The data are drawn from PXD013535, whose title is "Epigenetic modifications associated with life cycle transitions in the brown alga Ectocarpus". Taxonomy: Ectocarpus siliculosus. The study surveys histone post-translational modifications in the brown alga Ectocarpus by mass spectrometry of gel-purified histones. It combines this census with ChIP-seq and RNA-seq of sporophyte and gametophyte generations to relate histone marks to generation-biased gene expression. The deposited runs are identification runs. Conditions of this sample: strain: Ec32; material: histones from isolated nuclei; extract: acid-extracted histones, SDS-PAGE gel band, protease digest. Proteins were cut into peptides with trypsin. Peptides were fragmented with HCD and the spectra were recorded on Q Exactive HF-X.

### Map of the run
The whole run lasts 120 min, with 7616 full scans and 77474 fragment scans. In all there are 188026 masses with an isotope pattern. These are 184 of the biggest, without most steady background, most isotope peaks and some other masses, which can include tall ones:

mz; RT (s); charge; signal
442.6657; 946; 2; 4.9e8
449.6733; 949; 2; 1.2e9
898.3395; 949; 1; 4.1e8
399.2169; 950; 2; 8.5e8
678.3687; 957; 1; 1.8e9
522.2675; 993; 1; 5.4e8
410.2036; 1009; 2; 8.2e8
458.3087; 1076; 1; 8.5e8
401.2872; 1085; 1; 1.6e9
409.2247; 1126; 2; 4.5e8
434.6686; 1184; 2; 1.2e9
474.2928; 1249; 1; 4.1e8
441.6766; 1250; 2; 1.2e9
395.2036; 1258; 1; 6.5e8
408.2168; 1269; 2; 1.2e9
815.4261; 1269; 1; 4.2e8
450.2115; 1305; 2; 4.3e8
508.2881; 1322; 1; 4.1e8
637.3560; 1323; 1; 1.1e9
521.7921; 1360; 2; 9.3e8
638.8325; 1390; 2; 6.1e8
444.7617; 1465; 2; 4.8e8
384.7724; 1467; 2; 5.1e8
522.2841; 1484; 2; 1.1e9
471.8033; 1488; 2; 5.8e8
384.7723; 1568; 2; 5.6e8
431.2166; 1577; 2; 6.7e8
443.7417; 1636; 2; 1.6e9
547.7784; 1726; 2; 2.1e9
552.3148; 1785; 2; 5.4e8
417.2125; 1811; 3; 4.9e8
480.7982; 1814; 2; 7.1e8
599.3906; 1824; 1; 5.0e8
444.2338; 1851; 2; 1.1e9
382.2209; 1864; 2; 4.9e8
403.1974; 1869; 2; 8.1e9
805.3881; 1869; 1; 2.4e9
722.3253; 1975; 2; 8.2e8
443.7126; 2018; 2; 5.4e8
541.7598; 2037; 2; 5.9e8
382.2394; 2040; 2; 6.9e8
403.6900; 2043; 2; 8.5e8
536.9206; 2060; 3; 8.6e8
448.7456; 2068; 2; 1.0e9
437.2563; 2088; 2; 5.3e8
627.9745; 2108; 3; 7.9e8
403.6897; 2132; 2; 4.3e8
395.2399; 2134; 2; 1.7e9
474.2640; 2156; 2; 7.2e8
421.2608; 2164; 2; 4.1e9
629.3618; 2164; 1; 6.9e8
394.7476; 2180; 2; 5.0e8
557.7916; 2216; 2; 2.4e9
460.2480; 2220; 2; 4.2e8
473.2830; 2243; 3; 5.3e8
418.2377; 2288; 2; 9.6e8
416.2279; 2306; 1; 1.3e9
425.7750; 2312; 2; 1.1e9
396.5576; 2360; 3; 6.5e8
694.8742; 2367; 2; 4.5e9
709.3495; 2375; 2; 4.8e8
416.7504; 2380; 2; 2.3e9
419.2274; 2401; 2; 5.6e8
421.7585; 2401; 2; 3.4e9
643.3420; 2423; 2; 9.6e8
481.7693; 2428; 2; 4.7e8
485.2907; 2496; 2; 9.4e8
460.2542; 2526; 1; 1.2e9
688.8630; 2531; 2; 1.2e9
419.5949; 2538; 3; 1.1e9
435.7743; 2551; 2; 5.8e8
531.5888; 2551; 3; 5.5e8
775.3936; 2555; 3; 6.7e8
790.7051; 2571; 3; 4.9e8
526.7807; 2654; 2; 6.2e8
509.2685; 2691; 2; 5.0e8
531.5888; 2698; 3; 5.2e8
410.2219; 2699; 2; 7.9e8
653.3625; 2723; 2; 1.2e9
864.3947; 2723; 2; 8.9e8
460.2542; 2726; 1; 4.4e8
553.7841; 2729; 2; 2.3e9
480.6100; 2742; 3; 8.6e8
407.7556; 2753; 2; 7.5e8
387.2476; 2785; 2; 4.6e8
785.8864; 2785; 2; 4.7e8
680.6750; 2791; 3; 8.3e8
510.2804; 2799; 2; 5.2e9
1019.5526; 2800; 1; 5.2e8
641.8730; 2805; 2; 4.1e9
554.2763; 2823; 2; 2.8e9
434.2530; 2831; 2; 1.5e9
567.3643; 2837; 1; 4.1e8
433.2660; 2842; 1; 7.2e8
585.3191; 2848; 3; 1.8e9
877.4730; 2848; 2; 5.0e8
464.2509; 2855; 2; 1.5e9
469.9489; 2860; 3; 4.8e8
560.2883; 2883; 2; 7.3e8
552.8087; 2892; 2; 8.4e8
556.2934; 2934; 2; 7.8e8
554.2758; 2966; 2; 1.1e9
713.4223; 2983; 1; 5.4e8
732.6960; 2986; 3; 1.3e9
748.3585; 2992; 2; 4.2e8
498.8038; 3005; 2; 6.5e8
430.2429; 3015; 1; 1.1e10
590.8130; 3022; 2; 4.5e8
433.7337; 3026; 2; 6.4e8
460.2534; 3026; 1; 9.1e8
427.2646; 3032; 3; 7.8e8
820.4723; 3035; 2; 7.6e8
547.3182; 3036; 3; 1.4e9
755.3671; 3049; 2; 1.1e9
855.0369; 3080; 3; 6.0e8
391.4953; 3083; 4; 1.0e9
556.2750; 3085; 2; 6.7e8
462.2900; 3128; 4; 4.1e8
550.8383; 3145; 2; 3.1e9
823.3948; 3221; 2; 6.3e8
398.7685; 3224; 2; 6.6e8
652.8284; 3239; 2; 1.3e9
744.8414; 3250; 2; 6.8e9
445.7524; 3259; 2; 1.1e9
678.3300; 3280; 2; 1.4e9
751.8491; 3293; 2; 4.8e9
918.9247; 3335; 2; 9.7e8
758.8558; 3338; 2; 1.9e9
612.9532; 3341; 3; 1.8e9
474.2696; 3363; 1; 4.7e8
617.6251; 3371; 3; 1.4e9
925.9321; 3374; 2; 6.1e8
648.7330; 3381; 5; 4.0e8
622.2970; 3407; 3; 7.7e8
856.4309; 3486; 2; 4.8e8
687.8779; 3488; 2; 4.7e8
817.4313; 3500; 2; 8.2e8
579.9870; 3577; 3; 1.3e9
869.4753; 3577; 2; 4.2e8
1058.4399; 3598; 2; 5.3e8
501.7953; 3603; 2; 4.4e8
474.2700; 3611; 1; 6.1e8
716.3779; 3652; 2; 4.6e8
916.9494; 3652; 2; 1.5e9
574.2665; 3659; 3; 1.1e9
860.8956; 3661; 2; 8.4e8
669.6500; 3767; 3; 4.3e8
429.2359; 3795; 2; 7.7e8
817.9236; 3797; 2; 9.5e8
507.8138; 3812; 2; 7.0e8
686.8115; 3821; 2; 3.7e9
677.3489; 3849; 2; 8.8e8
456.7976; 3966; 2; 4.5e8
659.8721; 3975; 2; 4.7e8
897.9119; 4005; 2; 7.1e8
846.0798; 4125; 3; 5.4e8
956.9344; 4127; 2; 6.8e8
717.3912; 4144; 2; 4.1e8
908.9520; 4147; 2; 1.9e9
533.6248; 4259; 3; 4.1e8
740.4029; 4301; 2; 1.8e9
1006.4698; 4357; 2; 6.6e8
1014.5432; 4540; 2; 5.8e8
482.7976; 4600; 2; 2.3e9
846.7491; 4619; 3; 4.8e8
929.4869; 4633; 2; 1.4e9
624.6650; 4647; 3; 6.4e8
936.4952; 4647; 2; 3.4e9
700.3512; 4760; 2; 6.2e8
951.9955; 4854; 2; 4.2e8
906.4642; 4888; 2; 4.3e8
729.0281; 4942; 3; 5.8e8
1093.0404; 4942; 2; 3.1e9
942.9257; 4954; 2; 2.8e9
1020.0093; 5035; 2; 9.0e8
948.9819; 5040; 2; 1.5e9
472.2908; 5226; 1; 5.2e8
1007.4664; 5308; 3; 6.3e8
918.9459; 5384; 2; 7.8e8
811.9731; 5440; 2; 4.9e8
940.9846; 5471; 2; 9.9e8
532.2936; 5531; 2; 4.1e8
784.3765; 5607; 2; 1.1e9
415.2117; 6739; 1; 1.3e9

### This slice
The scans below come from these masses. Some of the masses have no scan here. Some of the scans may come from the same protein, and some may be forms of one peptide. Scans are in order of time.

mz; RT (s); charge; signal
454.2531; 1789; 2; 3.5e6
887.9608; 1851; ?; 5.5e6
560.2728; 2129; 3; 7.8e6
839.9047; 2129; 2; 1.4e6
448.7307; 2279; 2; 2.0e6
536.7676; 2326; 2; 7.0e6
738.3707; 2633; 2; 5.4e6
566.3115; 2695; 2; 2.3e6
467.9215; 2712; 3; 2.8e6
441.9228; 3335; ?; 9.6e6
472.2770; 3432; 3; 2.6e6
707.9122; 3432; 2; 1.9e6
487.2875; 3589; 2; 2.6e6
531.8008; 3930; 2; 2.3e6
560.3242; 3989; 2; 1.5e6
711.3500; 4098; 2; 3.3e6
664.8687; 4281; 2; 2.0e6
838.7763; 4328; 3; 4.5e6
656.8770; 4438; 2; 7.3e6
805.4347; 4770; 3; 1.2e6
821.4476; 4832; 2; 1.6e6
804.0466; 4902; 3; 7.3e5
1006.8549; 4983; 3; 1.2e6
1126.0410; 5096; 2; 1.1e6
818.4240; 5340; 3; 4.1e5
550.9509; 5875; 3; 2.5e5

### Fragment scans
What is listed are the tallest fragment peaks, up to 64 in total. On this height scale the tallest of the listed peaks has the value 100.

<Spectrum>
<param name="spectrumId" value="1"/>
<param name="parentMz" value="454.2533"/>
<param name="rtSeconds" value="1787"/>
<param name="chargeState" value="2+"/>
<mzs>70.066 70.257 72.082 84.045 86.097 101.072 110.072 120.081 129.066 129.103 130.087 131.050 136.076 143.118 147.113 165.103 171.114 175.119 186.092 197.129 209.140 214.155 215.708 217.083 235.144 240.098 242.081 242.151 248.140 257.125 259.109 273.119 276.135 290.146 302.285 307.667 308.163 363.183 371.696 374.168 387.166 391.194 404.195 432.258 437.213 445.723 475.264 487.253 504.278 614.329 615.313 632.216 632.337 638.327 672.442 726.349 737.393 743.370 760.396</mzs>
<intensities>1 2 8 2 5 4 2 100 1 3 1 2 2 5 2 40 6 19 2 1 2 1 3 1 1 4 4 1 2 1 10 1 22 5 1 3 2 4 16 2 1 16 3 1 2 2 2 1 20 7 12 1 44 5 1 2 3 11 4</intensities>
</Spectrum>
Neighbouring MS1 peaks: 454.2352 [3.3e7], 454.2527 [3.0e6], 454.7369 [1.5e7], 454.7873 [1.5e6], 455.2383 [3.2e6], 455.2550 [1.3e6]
First choice: VAVYSNVR
P(correct): 90%
Source protein: H(+)-exporting diphosphatase (inorganic, D8LF95)
Fragment matches: y1 = 175.119, y4 = 475.264, y5 = 638.327, y6 = 737.393, b2 = 171.114, a2 = 143.118, imm V = 72.082, imm Y = 136.076
Likely co-fragmented peptide: FQQLTDR/2 at m/z 454.24, with b2 = 276.135, y2 = 290.146, y3 = 391.194, b3 = 404.195, y4 = 504.278, y5 = 632.337, y6 = 760.396

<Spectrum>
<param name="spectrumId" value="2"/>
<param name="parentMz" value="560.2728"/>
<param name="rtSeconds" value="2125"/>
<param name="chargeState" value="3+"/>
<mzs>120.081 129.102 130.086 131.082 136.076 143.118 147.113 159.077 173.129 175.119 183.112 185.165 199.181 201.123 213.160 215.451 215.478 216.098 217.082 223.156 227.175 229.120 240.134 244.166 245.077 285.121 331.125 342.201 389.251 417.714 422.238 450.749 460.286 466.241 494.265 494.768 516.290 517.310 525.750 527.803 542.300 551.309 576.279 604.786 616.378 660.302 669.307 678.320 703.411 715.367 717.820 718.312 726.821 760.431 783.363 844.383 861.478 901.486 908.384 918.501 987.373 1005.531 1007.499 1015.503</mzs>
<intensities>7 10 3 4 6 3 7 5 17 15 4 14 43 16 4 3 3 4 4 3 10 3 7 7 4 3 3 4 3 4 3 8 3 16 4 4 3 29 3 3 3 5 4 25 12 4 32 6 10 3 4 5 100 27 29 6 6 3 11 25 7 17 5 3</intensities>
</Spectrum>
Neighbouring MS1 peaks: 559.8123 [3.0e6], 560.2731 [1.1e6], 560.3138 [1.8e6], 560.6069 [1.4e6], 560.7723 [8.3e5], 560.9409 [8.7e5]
First choice: LLDEGTSERPDYQR
P(correct): 99%
Source protein: H(+)-exporting diphosphatase (inorganic, D8LF95)
Fragment matches: y1 = 175.119, y3 = 466.241, y5 = 678.320, y6^2 = 417.714, y8^2 = 525.750, y9^2 = 576.279, y10^2 = 604.786, y11^2 = 669.307, y12^2 = 726.821, y13^2 = 783.363, b2 = 227.175, b3 = 342.201, y12-18^2 = 717.820, y12-17^2 = 718.312, a2 = 199.181, int GT-28 = 131.082, int GT = 159.077, int SE = 217.082, int LD = 229.120, int DE = 245.077, imm Y = 136.076
Likely co-fragmented peptide: LSGTGSVGATIR/2 at m/z 559.81, with b2 = 201.123, y3 = 389.251, y4 = 460.286, y5 = 517.310, y6 = 616.378, y7 = 703.411, y8 = 760.431, y9 = 861.478, y10 = 918.501, y11 = 1005.531

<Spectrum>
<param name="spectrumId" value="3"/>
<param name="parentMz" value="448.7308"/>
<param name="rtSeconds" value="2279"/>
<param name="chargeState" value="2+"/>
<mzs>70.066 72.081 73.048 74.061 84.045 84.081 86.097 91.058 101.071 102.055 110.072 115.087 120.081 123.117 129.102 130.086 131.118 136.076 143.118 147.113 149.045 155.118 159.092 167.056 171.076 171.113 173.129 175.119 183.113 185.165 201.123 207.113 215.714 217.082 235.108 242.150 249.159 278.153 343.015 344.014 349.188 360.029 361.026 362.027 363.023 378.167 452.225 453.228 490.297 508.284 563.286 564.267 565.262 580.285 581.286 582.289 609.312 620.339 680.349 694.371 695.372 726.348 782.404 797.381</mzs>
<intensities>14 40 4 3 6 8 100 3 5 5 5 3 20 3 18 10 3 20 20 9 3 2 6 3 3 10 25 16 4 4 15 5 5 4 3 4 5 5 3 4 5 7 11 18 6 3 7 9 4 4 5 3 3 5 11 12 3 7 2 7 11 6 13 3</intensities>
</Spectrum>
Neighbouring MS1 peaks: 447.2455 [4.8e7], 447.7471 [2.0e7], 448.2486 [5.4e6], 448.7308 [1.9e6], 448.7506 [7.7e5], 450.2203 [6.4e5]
First choice: VAYDVAMK
P(correct): 99%
Source protein: 3-isopropylmalate dehydrogenase (IMDH, D7G282)
Fragment matches: y1 = 147.113, y2 = 278.153, y3 = 349.188, y5 = 563.286, y6 = 726.348, y7 = 797.381, b2 = 171.113, y1-18 = 129.102, y1-17 = 130.086, a2 = 143.118, int YDV = 378.167, imm V = 72.081, imm K-17 = 84.081, imm Y = 136.076

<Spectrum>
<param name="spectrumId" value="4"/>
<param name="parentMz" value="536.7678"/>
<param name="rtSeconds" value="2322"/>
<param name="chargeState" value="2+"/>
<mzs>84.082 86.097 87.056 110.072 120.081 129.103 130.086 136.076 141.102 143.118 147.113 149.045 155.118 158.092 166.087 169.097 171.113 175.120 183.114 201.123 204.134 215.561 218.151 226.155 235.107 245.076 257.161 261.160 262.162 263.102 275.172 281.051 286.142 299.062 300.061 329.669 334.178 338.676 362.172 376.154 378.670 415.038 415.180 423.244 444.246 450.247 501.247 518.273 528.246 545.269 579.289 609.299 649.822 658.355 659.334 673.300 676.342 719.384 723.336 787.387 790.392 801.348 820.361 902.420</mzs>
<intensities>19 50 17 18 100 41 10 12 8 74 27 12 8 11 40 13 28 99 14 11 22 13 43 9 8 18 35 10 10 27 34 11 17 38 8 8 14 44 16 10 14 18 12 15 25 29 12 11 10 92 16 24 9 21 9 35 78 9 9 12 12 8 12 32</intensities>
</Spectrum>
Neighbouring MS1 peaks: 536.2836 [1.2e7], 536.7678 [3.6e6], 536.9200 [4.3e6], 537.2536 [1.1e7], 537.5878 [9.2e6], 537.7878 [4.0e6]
First choice: GIDELPSGER
P(correct): 99%
Source protein: 3-isopropylmalate dehydrogenase (IMDH, D7G282)
Fragment matches: y1 = 175.120, y5 = 545.269, y6 = 658.355, y7 = 787.387, y8 = 902.420, b2 = 171.113, b3 = 286.142, b4 = 415.180, y1-17 = 158.092, a2 = 143.118, prec-17^2 = 528.246, imm L/I = 86.097

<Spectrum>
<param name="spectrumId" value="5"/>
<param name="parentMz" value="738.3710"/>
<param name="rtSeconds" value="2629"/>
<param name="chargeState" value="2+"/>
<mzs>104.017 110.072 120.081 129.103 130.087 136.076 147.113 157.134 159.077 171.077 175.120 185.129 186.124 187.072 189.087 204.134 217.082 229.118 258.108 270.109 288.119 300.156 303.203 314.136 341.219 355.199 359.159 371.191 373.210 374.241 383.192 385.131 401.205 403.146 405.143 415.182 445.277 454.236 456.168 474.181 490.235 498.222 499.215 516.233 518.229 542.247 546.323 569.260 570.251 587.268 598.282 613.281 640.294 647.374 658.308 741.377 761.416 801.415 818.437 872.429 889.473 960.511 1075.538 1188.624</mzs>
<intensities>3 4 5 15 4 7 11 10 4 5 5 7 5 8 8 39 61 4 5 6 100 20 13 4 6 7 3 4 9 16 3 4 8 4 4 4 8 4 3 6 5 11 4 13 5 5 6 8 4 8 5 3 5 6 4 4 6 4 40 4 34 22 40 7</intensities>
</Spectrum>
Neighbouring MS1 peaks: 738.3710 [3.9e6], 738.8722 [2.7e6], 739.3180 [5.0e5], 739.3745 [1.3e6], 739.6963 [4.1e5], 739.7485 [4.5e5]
First choice: TDALDAAGNTTAAVGK
P(correct): 99%
Source protein: H(+)-exporting diphosphatase (inorganic, D8LF95)
Fragment matches: y1 = 147.113, y2 = 204.134, y3 = 303.203, y4 = 374.241, y5 = 445.277, y6 = 546.323, y7 = 647.374, y8 = 761.416, y9 = 818.437, y10 = 889.473, y11 = 960.511, y12 = 1075.538, y13 = 1188.624, b2 = 217.082, b3 = 288.119, b4 = 401.205, b5 = 516.233, b6 = 587.268, b7 = 658.308, y1-18 = 129.103, y1-17 = 130.087, y2-18 = 186.124, y9-17 = 801.415, b3-18 = 270.109, b4-18 = 383.192, b5-18 = 498.222, b6-18 = 569.260, b7-18 = 640.294, a2 = 189.087, a4 = 373.210, int AL-28 = 157.134, int DA-28 = 159.077, int AL = 185.129, int DA = 187.072, int LD = 229.118, int DAA = 258.108, int DAL = 300.156, int ALDA = 371.191, int DALD = 415.182

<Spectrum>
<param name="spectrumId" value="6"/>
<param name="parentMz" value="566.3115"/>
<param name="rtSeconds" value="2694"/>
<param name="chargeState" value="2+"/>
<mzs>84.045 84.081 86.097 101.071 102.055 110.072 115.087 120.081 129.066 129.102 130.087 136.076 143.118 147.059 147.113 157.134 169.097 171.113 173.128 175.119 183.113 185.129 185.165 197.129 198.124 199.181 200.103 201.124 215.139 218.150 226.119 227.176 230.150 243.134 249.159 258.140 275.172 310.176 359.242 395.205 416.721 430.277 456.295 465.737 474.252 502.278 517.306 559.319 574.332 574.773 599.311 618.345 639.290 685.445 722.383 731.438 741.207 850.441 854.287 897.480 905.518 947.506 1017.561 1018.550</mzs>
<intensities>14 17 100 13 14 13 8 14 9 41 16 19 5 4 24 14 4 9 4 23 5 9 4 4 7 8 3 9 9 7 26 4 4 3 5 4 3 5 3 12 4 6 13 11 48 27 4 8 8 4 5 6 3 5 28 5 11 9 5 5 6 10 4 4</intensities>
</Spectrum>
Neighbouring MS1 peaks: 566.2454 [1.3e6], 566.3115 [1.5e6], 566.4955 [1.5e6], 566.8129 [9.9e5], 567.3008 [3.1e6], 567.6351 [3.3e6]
First choice: IAPQYEALAR
P(correct): 99%
Source protein: Peptide n-glycanase, putative (Esi_0144_0041, D7FKH8)
Fragment matches: y1 = 175.119, y3 = 359.242, y4 = 430.277, y5 = 559.319, y6 = 722.383, y7 = 850.441, y8 = 947.506, y8^2 = 474.252, y9 = 1018.550, b2 = 185.129, y7-18^2 = 416.721, y8-17^2 = 465.737, a2 = 157.134, int AP = 169.097, int PQ-28 = 198.124, int PQ = 226.119, imm E-18 = 84.045, imm L/I = 86.097, imm Q = 101.071, imm E = 102.055, imm Y = 136.076

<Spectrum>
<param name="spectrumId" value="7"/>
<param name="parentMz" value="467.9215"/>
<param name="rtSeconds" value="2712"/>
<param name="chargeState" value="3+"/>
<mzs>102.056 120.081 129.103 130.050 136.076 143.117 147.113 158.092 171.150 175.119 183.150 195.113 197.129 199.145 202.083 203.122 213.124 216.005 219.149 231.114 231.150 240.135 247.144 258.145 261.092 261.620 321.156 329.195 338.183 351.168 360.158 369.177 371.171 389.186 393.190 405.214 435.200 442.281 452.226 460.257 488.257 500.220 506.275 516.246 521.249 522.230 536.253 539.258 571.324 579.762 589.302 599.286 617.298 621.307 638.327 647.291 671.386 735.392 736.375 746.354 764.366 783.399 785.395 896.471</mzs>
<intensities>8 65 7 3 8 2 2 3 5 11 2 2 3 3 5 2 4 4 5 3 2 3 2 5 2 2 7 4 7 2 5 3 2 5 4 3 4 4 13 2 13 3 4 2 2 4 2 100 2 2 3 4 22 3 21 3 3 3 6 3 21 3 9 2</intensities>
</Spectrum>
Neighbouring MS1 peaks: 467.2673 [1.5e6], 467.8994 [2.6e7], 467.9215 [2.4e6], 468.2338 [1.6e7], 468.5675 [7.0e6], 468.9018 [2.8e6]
First choice: ELRPETGLLAM(+15.99)R
P(correct): 90%
Source protein: 3-isopropylmalate dehydrogenase (IMDH, D7G282)
Fragment matches: y1 = 175.119, y3 = 393.190, y4 = 506.275, b7 = 783.399, b8 = 896.471, y1-17 = 158.092, y3-64 = 329.195, b4-17^2 = 240.135, a1 = 102.056
Likely co-fragmented peptide: KEMVEFVSNYR/3 at m/z 467.90, with b2 = 258.145, y2 = 338.183, b3 = 389.186, y3 = 452.226, b4 = 488.257, y4 = 539.258, b5 = 617.298, y5 = 638.327, b6 = 764.366, y6 = 785.395

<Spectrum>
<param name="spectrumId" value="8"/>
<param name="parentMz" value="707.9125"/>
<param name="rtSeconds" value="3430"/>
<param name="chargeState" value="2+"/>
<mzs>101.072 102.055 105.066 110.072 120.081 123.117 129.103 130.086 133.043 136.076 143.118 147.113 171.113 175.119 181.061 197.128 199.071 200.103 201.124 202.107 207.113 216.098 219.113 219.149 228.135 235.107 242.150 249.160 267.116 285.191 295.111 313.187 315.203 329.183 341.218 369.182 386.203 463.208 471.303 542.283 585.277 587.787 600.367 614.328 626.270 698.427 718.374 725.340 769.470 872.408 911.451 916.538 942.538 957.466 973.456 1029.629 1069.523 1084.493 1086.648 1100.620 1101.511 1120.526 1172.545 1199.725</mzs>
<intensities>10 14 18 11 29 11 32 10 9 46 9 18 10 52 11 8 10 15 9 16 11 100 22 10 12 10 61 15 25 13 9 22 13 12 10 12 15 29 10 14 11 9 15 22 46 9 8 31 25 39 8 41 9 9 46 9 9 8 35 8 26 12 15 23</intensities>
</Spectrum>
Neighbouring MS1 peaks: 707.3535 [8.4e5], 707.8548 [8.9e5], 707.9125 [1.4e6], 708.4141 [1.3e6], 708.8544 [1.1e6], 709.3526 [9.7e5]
First choice: SQLGLFANLRPAK
P(correct): 99%
Source protein: 3-isopropylmalate dehydrogenase (IMDH, D7G282)
Fragment matches: y1 = 147.113, y3 = 315.203, y4 = 471.303, y6 = 698.427, y7 = 769.470, y8 = 916.538, y9 = 1029.629, y10 = 1086.648, y11 = 1199.725, y11^2 = 600.367, b2 = 216.098, b3 = 329.183, b4 = 386.203, b10 = 1100.620, y1-18 = 129.103, y1-17 = 130.086, y2-17 = 201.124, b2-17 = 199.071, b4-17 = 369.182, imm Q = 101.072, imm F = 120.081

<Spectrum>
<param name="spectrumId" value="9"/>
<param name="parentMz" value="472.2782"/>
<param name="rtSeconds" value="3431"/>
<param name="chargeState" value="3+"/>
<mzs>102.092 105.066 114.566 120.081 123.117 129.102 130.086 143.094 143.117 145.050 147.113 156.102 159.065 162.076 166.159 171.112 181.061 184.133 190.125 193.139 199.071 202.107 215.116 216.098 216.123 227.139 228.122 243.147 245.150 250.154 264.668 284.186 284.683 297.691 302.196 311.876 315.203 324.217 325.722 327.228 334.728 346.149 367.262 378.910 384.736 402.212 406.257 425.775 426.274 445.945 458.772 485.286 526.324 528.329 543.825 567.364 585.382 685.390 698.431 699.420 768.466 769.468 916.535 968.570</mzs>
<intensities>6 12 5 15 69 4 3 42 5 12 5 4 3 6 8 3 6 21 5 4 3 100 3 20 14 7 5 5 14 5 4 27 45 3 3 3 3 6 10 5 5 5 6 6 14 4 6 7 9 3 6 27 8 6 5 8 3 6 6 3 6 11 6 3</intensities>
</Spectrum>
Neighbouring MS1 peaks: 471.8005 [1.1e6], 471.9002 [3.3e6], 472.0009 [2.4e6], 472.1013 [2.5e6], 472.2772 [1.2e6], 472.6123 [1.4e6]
The same neutral mass as scan 8, in a different charge state and at about the same time. Recurring here: that scan's b2, y1, y3, y6, y7 and y8.
First choice: SQLGLFANLRPAK
P(correct): 99%
Source protein: 3-isopropylmalate dehydrogenase (IMDH, D7G282)
Fragment matches: y1 = 147.113, y3 = 315.203, y6 = 698.431, y7 = 769.468, y8 = 916.535, y8^2 = 458.772, y10^2 = 543.825, b2 = 216.098, y1-18 = 129.102, y1-17 = 130.086, y5-17 = 567.364, y5-17^2 = 284.186, b2-17 = 199.071, imm F = 120.081

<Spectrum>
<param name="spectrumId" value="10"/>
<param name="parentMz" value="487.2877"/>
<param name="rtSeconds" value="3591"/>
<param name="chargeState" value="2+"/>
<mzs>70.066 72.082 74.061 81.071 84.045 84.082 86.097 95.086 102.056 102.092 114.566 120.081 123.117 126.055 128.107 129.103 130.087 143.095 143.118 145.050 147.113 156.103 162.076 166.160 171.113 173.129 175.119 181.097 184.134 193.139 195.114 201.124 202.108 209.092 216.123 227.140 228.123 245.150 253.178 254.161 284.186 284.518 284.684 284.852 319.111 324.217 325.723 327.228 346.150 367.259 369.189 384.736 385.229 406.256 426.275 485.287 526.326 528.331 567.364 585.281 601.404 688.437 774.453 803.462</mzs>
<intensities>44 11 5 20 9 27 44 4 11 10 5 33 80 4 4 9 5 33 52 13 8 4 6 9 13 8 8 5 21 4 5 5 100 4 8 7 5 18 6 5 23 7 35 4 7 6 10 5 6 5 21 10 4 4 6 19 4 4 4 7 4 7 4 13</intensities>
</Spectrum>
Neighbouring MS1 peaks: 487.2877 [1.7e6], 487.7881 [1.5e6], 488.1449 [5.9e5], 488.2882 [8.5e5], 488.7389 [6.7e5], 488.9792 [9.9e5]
First choice: GIDSSILLR
P(correct): 99%
Source protein: 50S ribosomal protein L19, chloroplastic (Esi_0147_0074, D7FKS2)
Fragment matches: y1 = 175.119, y5 = 601.404, y6 = 688.437, y7 = 803.462, b2 = 171.113, a2 = 143.118, imm L/I = 86.097

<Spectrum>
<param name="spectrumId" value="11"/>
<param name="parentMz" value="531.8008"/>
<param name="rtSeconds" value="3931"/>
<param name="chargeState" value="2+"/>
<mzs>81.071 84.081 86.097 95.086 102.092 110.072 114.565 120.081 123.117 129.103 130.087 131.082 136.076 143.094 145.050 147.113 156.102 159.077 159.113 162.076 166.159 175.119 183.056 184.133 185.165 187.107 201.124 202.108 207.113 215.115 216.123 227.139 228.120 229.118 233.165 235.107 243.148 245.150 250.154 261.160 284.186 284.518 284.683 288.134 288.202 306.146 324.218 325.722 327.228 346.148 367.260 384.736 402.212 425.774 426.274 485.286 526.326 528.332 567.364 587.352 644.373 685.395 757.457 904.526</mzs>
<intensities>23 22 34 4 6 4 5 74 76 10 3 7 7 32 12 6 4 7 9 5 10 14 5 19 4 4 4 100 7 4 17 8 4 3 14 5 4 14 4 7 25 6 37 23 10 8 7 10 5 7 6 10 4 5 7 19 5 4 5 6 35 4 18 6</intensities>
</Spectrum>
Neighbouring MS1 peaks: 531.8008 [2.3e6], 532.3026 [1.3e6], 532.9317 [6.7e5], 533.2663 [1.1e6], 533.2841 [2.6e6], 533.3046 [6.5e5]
First choice: ASFLLNELR
P(correct): 99%
Source protein: 50S ribosomal protein L19, chloroplastic (Esi_0147_0074, D7FKS2)
Fragment matches: y1 = 175.119, y2 = 288.202, y5 = 644.373, y6 = 757.457, y7 = 904.526, b2 = 159.077, b3 = 306.146, b3-18 = 288.134, a2 = 131.082, imm L/I = 86.097, imm F = 120.081

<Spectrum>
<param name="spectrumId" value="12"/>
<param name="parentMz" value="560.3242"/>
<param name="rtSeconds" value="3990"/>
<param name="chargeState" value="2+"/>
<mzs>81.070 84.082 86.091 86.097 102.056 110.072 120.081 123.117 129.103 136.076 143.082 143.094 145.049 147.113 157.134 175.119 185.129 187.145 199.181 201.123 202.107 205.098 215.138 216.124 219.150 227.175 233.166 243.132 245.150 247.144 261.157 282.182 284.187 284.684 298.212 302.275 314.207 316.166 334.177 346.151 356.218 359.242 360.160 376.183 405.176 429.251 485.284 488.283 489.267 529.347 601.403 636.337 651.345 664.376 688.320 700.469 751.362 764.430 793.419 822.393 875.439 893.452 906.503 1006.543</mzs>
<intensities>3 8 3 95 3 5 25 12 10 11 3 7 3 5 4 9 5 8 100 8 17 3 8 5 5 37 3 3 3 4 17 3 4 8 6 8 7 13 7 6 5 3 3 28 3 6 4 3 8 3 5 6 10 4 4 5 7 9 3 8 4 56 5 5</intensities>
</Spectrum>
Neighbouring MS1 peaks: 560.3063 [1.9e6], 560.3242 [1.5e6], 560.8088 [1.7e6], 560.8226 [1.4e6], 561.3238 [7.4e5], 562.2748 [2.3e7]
First choice: LIEIYEAIR
P(correct): 99%
Source protein: H(+)-exporting diphosphatase (inorganic, D8LF95)
Fragment matches: y1 = 175.119, y3 = 359.242, y4 = 488.283, y5 = 651.345, y6 = 764.430, b2 = 227.175, b3 = 356.218, a2 = 199.181, int AI-28 = 157.134, int AI = 185.129, int IE-28 = 215.138, int IE = 243.132, imm L/I = 86.097, imm E = 102.056, imm Y = 136.076

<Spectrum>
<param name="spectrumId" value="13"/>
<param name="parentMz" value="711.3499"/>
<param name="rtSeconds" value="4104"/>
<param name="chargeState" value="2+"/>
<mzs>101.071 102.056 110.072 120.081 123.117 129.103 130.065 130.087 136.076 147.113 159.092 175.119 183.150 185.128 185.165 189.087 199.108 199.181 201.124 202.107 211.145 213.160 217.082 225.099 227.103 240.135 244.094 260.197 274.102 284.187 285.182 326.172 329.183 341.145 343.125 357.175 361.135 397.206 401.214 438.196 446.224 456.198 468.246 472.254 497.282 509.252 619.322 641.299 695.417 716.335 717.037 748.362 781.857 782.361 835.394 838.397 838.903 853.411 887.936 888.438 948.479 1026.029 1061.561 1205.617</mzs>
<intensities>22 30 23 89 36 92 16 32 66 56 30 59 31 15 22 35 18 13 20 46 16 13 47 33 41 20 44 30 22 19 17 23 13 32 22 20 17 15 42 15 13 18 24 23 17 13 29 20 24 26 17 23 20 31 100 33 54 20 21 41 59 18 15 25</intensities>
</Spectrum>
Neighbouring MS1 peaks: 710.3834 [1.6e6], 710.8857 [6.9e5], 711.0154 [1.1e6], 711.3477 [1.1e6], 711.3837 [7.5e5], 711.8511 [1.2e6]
First choice: SEGSLLSEFAPER
P(correct): 99%
Source protein: fumarate reductase (NADH) (FRD, D7FSV9)
Fragment matches: y1 = 175.119, y3 = 401.214, y4 = 472.254, y5 = 619.322, y6 = 748.362, y7 = 835.394, y8 = 948.479, y9 = 1061.561, y11 = 1205.617, b2 = 217.082, b3 = 274.102, b4 = 361.135, b4-18 = 343.125, a2 = 189.087, imm E = 102.056, imm F = 120.081

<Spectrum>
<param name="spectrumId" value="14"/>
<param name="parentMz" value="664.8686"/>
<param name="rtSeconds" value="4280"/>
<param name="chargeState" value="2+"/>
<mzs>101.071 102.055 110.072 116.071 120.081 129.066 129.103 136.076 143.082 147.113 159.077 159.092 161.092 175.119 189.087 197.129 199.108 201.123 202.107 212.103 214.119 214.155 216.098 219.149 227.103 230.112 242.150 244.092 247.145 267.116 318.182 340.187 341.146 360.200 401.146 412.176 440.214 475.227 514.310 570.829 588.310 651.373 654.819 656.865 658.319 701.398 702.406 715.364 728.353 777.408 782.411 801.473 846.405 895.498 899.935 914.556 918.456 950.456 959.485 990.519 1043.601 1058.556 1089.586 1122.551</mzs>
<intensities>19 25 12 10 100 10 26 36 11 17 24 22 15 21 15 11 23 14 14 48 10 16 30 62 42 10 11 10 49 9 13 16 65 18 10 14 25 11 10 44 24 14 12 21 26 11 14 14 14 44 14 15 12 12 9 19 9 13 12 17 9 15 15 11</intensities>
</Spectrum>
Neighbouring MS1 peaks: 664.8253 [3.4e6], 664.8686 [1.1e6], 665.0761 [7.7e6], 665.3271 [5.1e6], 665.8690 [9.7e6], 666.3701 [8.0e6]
First choice: STPELVDVLVEK
P(correct): 90%
Source protein: fumarate reductase (NADH) (FRD, D7FSV9)
Fragment matches: y1 = 147.113, y6 = 702.406, y7 = 801.473, y8 = 914.556, y9 = 1043.601, y10^2 = 570.829, b2 = 189.087, y1-18 = 129.103, a2 = 161.092, imm E = 102.055
Likely co-fragmented peptide: VFAPNEVTGASQFWYLMHQM(+15.99)RK/4 at m/z 664.83, with b2 = 247.145, b3 = 318.182, b6 = 658.319, y5 = 715.364, y6 = 846.405, y8 = 1122.551

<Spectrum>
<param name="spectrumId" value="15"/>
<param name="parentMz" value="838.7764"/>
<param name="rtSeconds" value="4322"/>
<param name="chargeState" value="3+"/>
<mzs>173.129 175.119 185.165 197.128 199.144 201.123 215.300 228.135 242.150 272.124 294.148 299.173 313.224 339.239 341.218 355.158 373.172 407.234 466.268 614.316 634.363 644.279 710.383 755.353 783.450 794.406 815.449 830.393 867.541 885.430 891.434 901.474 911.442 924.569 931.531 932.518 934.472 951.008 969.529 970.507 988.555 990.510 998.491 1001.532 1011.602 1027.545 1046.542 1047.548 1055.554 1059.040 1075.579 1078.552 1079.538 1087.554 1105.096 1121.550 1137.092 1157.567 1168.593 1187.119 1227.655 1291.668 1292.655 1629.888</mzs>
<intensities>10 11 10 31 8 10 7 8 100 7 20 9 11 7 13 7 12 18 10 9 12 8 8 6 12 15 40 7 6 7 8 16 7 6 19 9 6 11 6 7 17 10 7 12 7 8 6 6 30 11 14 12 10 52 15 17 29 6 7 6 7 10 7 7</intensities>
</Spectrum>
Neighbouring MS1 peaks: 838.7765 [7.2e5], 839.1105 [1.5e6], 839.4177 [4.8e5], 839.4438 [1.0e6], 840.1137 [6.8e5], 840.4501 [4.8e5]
First choice: AAVVGDTVGDPLKDTSGPSLNILM(+15.99)K
P(correct): 99%
Source protein: H(+)-exporting diphosphatase (inorganic, D8LF95)
Fragment matches: y2 = 294.148, y3 = 407.234, y5 = 634.363, y8 = 931.531, y8^2 = 466.268, y9 = 988.555, y10 = 1075.579, y12 = 1291.668, y13^2 = 710.383, y15 = 1629.888, y15^2 = 815.449, y17^2 = 901.474, y18^2 = 951.008, y19^2 = 1001.532, y20^2 = 1059.040, y21^2 = 1087.554, y22^2 = 1137.092, b3 = 242.150, b4 = 341.218, b7 = 614.316, b10 = 885.430, y12-64 = 1227.655, y15-64^2 = 783.450, y19-64^2 = 969.529, y21-64^2 = 1055.554, y21-18^2 = 1078.552, y22-64^2 = 1105.096, a4 = 313.224, int TV-28 = 173.129, int VV = 199.144, int TV = 201.123, int LN = 228.135, int VGD = 272.124, int PLK = 339.239, int VGDT = 373.172

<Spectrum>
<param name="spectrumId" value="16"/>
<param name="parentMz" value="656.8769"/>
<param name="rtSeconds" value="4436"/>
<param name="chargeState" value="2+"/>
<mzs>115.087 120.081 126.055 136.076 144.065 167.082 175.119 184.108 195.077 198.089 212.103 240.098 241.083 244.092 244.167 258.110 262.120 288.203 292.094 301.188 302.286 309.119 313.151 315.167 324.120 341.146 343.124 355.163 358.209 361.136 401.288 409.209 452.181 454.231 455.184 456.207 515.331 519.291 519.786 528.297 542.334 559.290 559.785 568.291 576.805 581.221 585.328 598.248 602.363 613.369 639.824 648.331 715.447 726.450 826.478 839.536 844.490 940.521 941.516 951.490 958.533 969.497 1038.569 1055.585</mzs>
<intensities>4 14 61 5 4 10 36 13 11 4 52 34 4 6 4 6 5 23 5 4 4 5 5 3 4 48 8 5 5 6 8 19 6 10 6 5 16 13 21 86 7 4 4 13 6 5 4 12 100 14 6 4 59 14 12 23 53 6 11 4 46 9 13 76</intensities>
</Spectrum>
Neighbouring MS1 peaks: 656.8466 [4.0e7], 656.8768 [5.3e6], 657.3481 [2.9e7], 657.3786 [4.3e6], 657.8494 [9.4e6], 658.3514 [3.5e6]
First choice: ASDSILLAAIGGPK
P(correct): 90%
Source protein: 3-isopropylmalate dehydrogenase (IMDH, D7G282)
Fragment matches: y2 = 244.167, y3 = 301.188, y4 = 358.209, y6 = 542.334, y7 = 613.369, y8 = 726.450, y9 = 839.536, b4 = 361.136, b4-18 = 343.124, b5-18 = 456.207

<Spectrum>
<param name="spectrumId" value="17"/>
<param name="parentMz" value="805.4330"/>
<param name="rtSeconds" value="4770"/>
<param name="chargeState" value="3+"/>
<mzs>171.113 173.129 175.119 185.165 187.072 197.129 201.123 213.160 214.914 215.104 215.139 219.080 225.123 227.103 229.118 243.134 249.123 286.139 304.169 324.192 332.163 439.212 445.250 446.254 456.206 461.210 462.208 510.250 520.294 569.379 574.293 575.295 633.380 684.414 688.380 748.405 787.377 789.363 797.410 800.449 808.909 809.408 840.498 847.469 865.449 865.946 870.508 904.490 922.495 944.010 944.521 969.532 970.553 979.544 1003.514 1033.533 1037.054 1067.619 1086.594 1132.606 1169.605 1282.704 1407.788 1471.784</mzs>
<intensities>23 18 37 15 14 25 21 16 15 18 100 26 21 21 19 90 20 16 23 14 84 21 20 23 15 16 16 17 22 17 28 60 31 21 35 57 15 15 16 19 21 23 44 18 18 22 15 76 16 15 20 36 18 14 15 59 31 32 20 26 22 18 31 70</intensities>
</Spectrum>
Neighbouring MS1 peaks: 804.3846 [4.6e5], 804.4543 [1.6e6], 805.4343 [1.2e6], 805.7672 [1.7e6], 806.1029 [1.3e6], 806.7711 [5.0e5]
First choice: ELVDASSLKPEIVEGVDIM(+15.99)VVR
P(correct): 99%
Source protein: 3-isopropylmalate dehydrogenase (IMDH, D7G282)
Fragment matches: y1 = 175.119, y4 = 520.294, y5 = 633.380, y6 = 748.405, y7 = 847.469, y8 = 904.490, y9 = 1033.533, y10 = 1132.606, y13 = 1471.784, y14^2 = 800.449, y17^2 = 944.010, y18^2 = 979.544, y19^2 = 1037.054, y20^2 = 1086.594, b2 = 243.134, b11 = 1169.605, b12 = 1282.704, y5-64 = 569.379, y8-64 = 840.498, y9-64 = 969.532, y13-64 = 1407.788, b2-18 = 225.123, b3-18 = 324.192, b4-18 = 439.212, b5-18 = 510.250, b8-18 = 797.410, a2 = 215.139, int SL-28 = 173.129, int LV-28 = 185.165, int DA = 187.072, int SL = 201.123, int LV = 213.160, int VD = 215.104, int PE = 227.103, int VE = 229.118, int VDA = 286.139

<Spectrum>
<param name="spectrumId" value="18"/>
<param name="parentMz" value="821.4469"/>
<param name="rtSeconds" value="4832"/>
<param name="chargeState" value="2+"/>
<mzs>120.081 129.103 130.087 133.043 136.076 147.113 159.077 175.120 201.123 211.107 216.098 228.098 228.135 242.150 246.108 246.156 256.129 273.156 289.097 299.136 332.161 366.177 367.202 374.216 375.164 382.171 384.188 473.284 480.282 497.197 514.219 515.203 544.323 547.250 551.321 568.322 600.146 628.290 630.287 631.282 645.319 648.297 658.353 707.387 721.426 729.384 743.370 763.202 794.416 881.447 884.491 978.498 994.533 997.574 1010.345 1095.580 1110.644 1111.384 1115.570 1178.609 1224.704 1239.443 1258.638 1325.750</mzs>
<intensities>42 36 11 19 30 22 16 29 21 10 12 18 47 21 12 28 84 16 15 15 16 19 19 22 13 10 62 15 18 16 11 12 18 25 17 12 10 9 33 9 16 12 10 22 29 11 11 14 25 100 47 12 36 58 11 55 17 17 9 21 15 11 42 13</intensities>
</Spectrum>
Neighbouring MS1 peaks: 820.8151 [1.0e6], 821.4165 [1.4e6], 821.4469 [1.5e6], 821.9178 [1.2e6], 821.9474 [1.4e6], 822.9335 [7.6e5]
First choice: TGSATNIIYGLALGYK
P(correct): 99%
Source protein: H(+)-exporting diphosphatase (inorganic, D8LF95)
Fragment matches: y1 = 147.113, y3 = 367.202, y4 = 480.282, y5 = 551.321, y7 = 721.426, y8 = 884.491, y9 = 997.574, y10 = 1110.644, y11 = 1224.704, y12 = 1325.750, b2 = 159.077, b3 = 246.108, b7 = 645.319, b10 = 978.498, y1-18 = 129.103, y1-17 = 130.087, b3-18 = 228.098, b4-18 = 299.136, b6-17 = 515.203, b7-17 = 628.290, int GSA = 216.098, int GLA = 242.150, imm Y = 136.076

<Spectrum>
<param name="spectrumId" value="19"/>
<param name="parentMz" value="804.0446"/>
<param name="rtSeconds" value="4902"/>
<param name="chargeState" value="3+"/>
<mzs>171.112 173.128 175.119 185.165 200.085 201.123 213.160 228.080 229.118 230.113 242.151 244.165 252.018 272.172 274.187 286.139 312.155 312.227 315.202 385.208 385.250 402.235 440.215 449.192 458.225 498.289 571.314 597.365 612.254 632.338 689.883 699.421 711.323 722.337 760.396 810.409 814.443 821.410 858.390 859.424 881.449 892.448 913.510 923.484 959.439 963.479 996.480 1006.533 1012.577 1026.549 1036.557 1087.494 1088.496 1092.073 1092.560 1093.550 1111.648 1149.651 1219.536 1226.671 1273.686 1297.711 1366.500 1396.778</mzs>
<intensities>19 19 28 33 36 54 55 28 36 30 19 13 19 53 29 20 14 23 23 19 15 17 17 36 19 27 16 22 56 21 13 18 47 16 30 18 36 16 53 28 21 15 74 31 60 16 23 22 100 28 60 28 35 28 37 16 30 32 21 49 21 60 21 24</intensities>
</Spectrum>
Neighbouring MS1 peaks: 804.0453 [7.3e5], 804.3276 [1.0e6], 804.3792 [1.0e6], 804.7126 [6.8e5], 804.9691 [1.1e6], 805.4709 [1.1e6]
First choice: YDLGRPAEADMVEAAVDVVM(+15.99)DK
P(correct): 90%
Source protein: 3-isopropylmalate dehydrogenase (IMDH, D7G282)
Fragment matches: y6 = 722.337, y7 = 821.410, y8 = 892.448, y9 = 963.479, b10 = 1088.496, b11 = 1219.536
Likely co-fragmented peptide: VLVADVVVDNSIIPR/2 at m/z 804.97, with y1 = 175.119, b2 = 213.160, y2 = 272.172, b3 = 312.227, b5 = 498.289, y7 = 814.443, y8 = 913.510, y9 = 1012.577, y10 = 1111.648, y11 = 1226.671, y12 = 1297.711, y13 = 1396.778

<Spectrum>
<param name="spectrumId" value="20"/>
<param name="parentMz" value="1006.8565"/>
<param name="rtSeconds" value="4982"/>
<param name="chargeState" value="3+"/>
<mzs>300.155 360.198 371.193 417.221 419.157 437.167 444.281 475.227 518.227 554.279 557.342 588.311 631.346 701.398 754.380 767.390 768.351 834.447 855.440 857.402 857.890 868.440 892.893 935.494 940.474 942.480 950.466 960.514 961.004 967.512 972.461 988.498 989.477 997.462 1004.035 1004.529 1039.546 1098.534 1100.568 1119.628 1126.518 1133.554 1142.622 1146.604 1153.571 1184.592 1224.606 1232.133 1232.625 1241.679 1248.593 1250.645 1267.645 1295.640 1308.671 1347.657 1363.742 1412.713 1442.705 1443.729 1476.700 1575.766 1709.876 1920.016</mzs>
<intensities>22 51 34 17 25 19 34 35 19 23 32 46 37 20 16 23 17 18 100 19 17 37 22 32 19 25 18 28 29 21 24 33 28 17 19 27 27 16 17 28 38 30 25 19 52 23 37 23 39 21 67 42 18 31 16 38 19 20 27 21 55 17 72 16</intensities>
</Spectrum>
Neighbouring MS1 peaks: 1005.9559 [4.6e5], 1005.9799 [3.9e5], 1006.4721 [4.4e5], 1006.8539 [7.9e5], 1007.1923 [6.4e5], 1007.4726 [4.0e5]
First choice: ALGELAGDGGVASPIPGLFAAGEVTGGVHGANR picked at isotope +1
P(correct): 99%
Source protein: fumarate reductase (NADH) (FRD, D7FSV9)
Fragment matches: y3 = 360.198, y4 = 417.221, y5 = 554.279, y8 = 767.390, y9 = 868.440, y10 = 967.512, y12 = 1153.571, y13 = 1224.606, y14 = 1295.640, y15 = 1442.705, y18 = 1709.876, y18^2 = 855.440, y20 = 1920.016, y20^2 = 960.514, y21^2 = 1004.035, y22^2 = 1039.546, y27^2 = 1232.133, y28^2 = 1267.645, b4 = 371.193, b11 = 940.474, b13 = 1098.534, b15 = 1308.671, y10-17 = 950.466, int LGE = 300.155, y21^2 isotope = 1004.529, y27^2 isotope = 1232.625

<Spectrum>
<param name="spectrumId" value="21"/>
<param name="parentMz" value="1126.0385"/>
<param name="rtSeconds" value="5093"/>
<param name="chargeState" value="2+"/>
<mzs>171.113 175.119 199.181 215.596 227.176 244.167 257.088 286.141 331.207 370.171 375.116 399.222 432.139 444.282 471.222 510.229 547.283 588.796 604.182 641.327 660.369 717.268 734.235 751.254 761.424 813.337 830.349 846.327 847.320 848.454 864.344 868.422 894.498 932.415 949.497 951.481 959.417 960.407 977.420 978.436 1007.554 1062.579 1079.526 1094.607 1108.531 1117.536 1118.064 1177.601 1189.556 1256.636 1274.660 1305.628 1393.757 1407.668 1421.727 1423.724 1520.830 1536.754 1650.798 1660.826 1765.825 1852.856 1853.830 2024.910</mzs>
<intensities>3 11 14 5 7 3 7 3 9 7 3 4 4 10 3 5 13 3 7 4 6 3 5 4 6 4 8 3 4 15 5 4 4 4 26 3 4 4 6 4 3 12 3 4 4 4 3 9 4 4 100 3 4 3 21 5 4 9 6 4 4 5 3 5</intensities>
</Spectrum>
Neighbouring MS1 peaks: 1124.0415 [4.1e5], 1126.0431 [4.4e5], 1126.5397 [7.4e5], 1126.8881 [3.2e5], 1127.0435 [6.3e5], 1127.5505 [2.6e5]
First choice: IIGDSDNDFPDITSTLSEGVR
P(correct): 99%
Source protein: Uncharacterized protein (Esi_0198_0028, D8LHQ5)
Fragment matches: y1 = 175.119, y3 = 331.207, y5 = 547.283, y6 = 660.369, y8 = 848.454, y9 = 949.497, y10 = 1062.579, y11 = 1177.601, y12 = 1274.660, y13 = 1421.727, y14 = 1536.754, y15 = 1650.798, y16 = 1765.825, y17 = 1852.856, y19 = 2024.910, b2 = 227.176, b4 = 399.222, b8 = 830.349, b9 = 977.420, b9-18 = 959.417, a2 = 199.181, prec-17^2 = 1117.536, int IG = 171.113, int IGD = 286.141, int GDSD = 375.116, int DSDN = 432.139

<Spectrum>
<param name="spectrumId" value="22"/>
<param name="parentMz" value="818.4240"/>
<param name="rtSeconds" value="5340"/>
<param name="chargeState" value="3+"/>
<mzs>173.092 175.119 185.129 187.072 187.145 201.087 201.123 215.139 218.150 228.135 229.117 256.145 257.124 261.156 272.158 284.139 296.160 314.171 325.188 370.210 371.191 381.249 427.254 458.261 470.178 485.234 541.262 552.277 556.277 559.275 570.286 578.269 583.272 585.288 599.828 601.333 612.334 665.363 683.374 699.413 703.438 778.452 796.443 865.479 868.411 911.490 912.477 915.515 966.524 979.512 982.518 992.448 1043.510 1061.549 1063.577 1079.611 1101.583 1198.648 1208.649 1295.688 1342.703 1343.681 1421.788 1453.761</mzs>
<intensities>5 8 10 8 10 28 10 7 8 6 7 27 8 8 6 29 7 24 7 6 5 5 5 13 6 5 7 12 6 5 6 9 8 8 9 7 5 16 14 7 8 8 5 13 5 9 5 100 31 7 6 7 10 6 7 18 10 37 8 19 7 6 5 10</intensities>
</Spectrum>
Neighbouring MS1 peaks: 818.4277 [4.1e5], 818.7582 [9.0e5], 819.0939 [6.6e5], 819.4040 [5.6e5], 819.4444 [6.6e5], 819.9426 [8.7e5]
First choice: EALIGGAAIDAEGSPWPDSTLALAK
P(correct): 99%
Source protein: 3-isopropylmalate dehydrogenase (IMDH, D7G282)
Fragment matches: y2 = 218.150, y7 = 703.438, y9 = 915.515, y9^2 = 458.261, y10 = 1101.583, y11 = 1198.648, y11^2 = 599.828, y13 = 1342.703, b2 = 201.087, b3 = 314.171, b4 = 427.254, b7 = 612.334, b8 = 683.374, b10 = 911.490, b11 = 982.518, y2-17 = 201.123, y22-18^2 = 1061.549, b3-18 = 296.160, b8-18 = 665.363, b9-18 = 778.452, a2 = 173.092, int AL = 185.129, int DA = 187.072, int TL-28 = 187.145, int TL = 215.139, int IGG = 228.135, int ID = 229.117, int PW-28 = 256.145, int GGAA = 257.124, int PW = 284.139, int AAID = 371.191, int PDSTLA = 585.288

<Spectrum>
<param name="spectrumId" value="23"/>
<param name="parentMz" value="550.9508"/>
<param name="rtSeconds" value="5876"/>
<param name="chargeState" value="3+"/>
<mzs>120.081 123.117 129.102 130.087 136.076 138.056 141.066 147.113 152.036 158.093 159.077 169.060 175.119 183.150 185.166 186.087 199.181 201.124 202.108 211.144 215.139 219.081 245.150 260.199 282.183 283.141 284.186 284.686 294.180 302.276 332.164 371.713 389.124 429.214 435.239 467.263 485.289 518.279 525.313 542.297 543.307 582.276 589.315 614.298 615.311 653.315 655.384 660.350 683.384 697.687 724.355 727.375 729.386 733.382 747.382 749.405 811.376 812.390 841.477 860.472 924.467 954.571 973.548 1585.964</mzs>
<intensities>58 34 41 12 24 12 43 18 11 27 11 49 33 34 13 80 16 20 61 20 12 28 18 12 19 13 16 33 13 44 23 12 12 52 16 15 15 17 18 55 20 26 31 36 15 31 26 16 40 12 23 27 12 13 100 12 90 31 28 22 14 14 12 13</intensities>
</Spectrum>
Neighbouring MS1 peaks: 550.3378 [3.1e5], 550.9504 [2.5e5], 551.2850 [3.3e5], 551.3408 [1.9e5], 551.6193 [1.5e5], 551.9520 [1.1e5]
First choice: ANPLAM(+15.99)ILSAAM(+31.99)MLR
P(correct): 45%
Lower-ranked matches: ANPLAM(+15.99)ILSAAMM(+31.99)LR (40%)
Source protein: 3-isopropylmalate dehydrogenase (IMDH, D7G282)
Fragment matches, assuming the first: y1 = 175.119, y4 = 582.276, y5 = 653.315, y6 = 724.355, y7 = 811.376, y8 = 924.467, y13^2 = 733.382, b2 = 186.087, b3 = 283.141, b5 = 467.263, b6 = 614.298, b7 = 727.375, b2-17 = 169.060, a2 = 158.093, int PLA = 282.183, int LAM(+15.99) = 332.164, int PLAM(+15.99)IL = 655.384

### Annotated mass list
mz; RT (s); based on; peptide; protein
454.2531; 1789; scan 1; VAVYSNVR; inorganic
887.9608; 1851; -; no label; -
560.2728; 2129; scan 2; LLDEGTSERPDYQR; inorganic
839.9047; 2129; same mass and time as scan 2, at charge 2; LLDEGTSERPDYQR; inorganic
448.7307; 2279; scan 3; VAYDVAMK; IMDH
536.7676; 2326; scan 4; GIDELPSGER; IMDH
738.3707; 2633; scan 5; TDALDAAGNTTAAVGK; inorganic
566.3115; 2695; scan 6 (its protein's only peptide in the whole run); IAPQYEALAR; Peptide n-glycanase, putative (D7FKH8) (rests on one peptide)
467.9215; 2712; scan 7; ELRPETGLLAM(+15.99)R; IMDH
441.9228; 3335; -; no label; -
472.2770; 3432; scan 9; SQLGLFANLRPAK; IMDH
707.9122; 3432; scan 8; SQLGLFANLRPAK; IMDH
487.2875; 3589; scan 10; GIDSSILLR; 50S ribosomal protein L19, chloroplastic (D7FKS2)
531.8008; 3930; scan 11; ASFLLNELR; 50S ribosomal protein L19, chloroplastic (D7FKS2)
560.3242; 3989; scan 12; LIEIYEAIR; inorganic
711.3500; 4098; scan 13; SEGSLLSEFAPER; FRD
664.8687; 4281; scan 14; STPELVDVLVEK; FRD
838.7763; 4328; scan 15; AAVVGDTVGDPLKDTSGPSLNILM(+15.99)K; inorganic
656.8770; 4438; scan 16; ASDSILLAAIGGPK; IMDH
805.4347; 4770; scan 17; ELVDASSLKPEIVEGVDIM(+15.99)VVR; IMDH
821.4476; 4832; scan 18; TGSATNIIYGLALGYK; inorganic
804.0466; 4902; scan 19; YDLGRPAEADMVEAAVDVVM(+15.99)DK; IMDH
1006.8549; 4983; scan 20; ALGELAGDGGVASPIPGLFAAGEVTGGVHGANR picked at isotope +1; FRD
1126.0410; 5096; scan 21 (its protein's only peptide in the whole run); IIGDSDNDFPDITSTLSEGVR; Uncharacterized protein (D8LHQ5) (rests on one peptide)
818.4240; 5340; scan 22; EALIGGAAIDAEGSPWPDSTLALAK; IMDH
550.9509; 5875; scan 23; ANPLAM(+15.99)ILSAAM(+31.99)MLR (site uncertain); IMDH

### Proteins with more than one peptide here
- Scans 1, 2, 5, 12, 15 and 18: 6 peptides of H(+)-exporting diphosphatase (inorganic, D8LF95). These scans cover residues 30-38, 101-108, 383-398, 467-482, 566-579 and 666-690 of its 717 residues.
- Scans 3, 4, 7, 8, 9, 16, 17, 19, 22 and 23: 9 peptides of 3-isopropylmalate dehydrogenase (IMDH, D7G282). These scans cover residues 87-125, 132-156, 160-181, 194-203, 222-229 and 341-377 of its 427 residues.
- Scans 10 and 11: 2 peptides of 50S ribosomal protein L19, chloroplastic (Esi_0147_0074, D7FKS2). These scans cover residues 92-100 and 147-155 of its 221 residues.
- Scans 13, 14 and 20: 3 peptides of fumarate reductase (NADH) (FRD, D7FSV9). These scans cover residues 99-110, 224-236 and 455-487 of its 535 residues.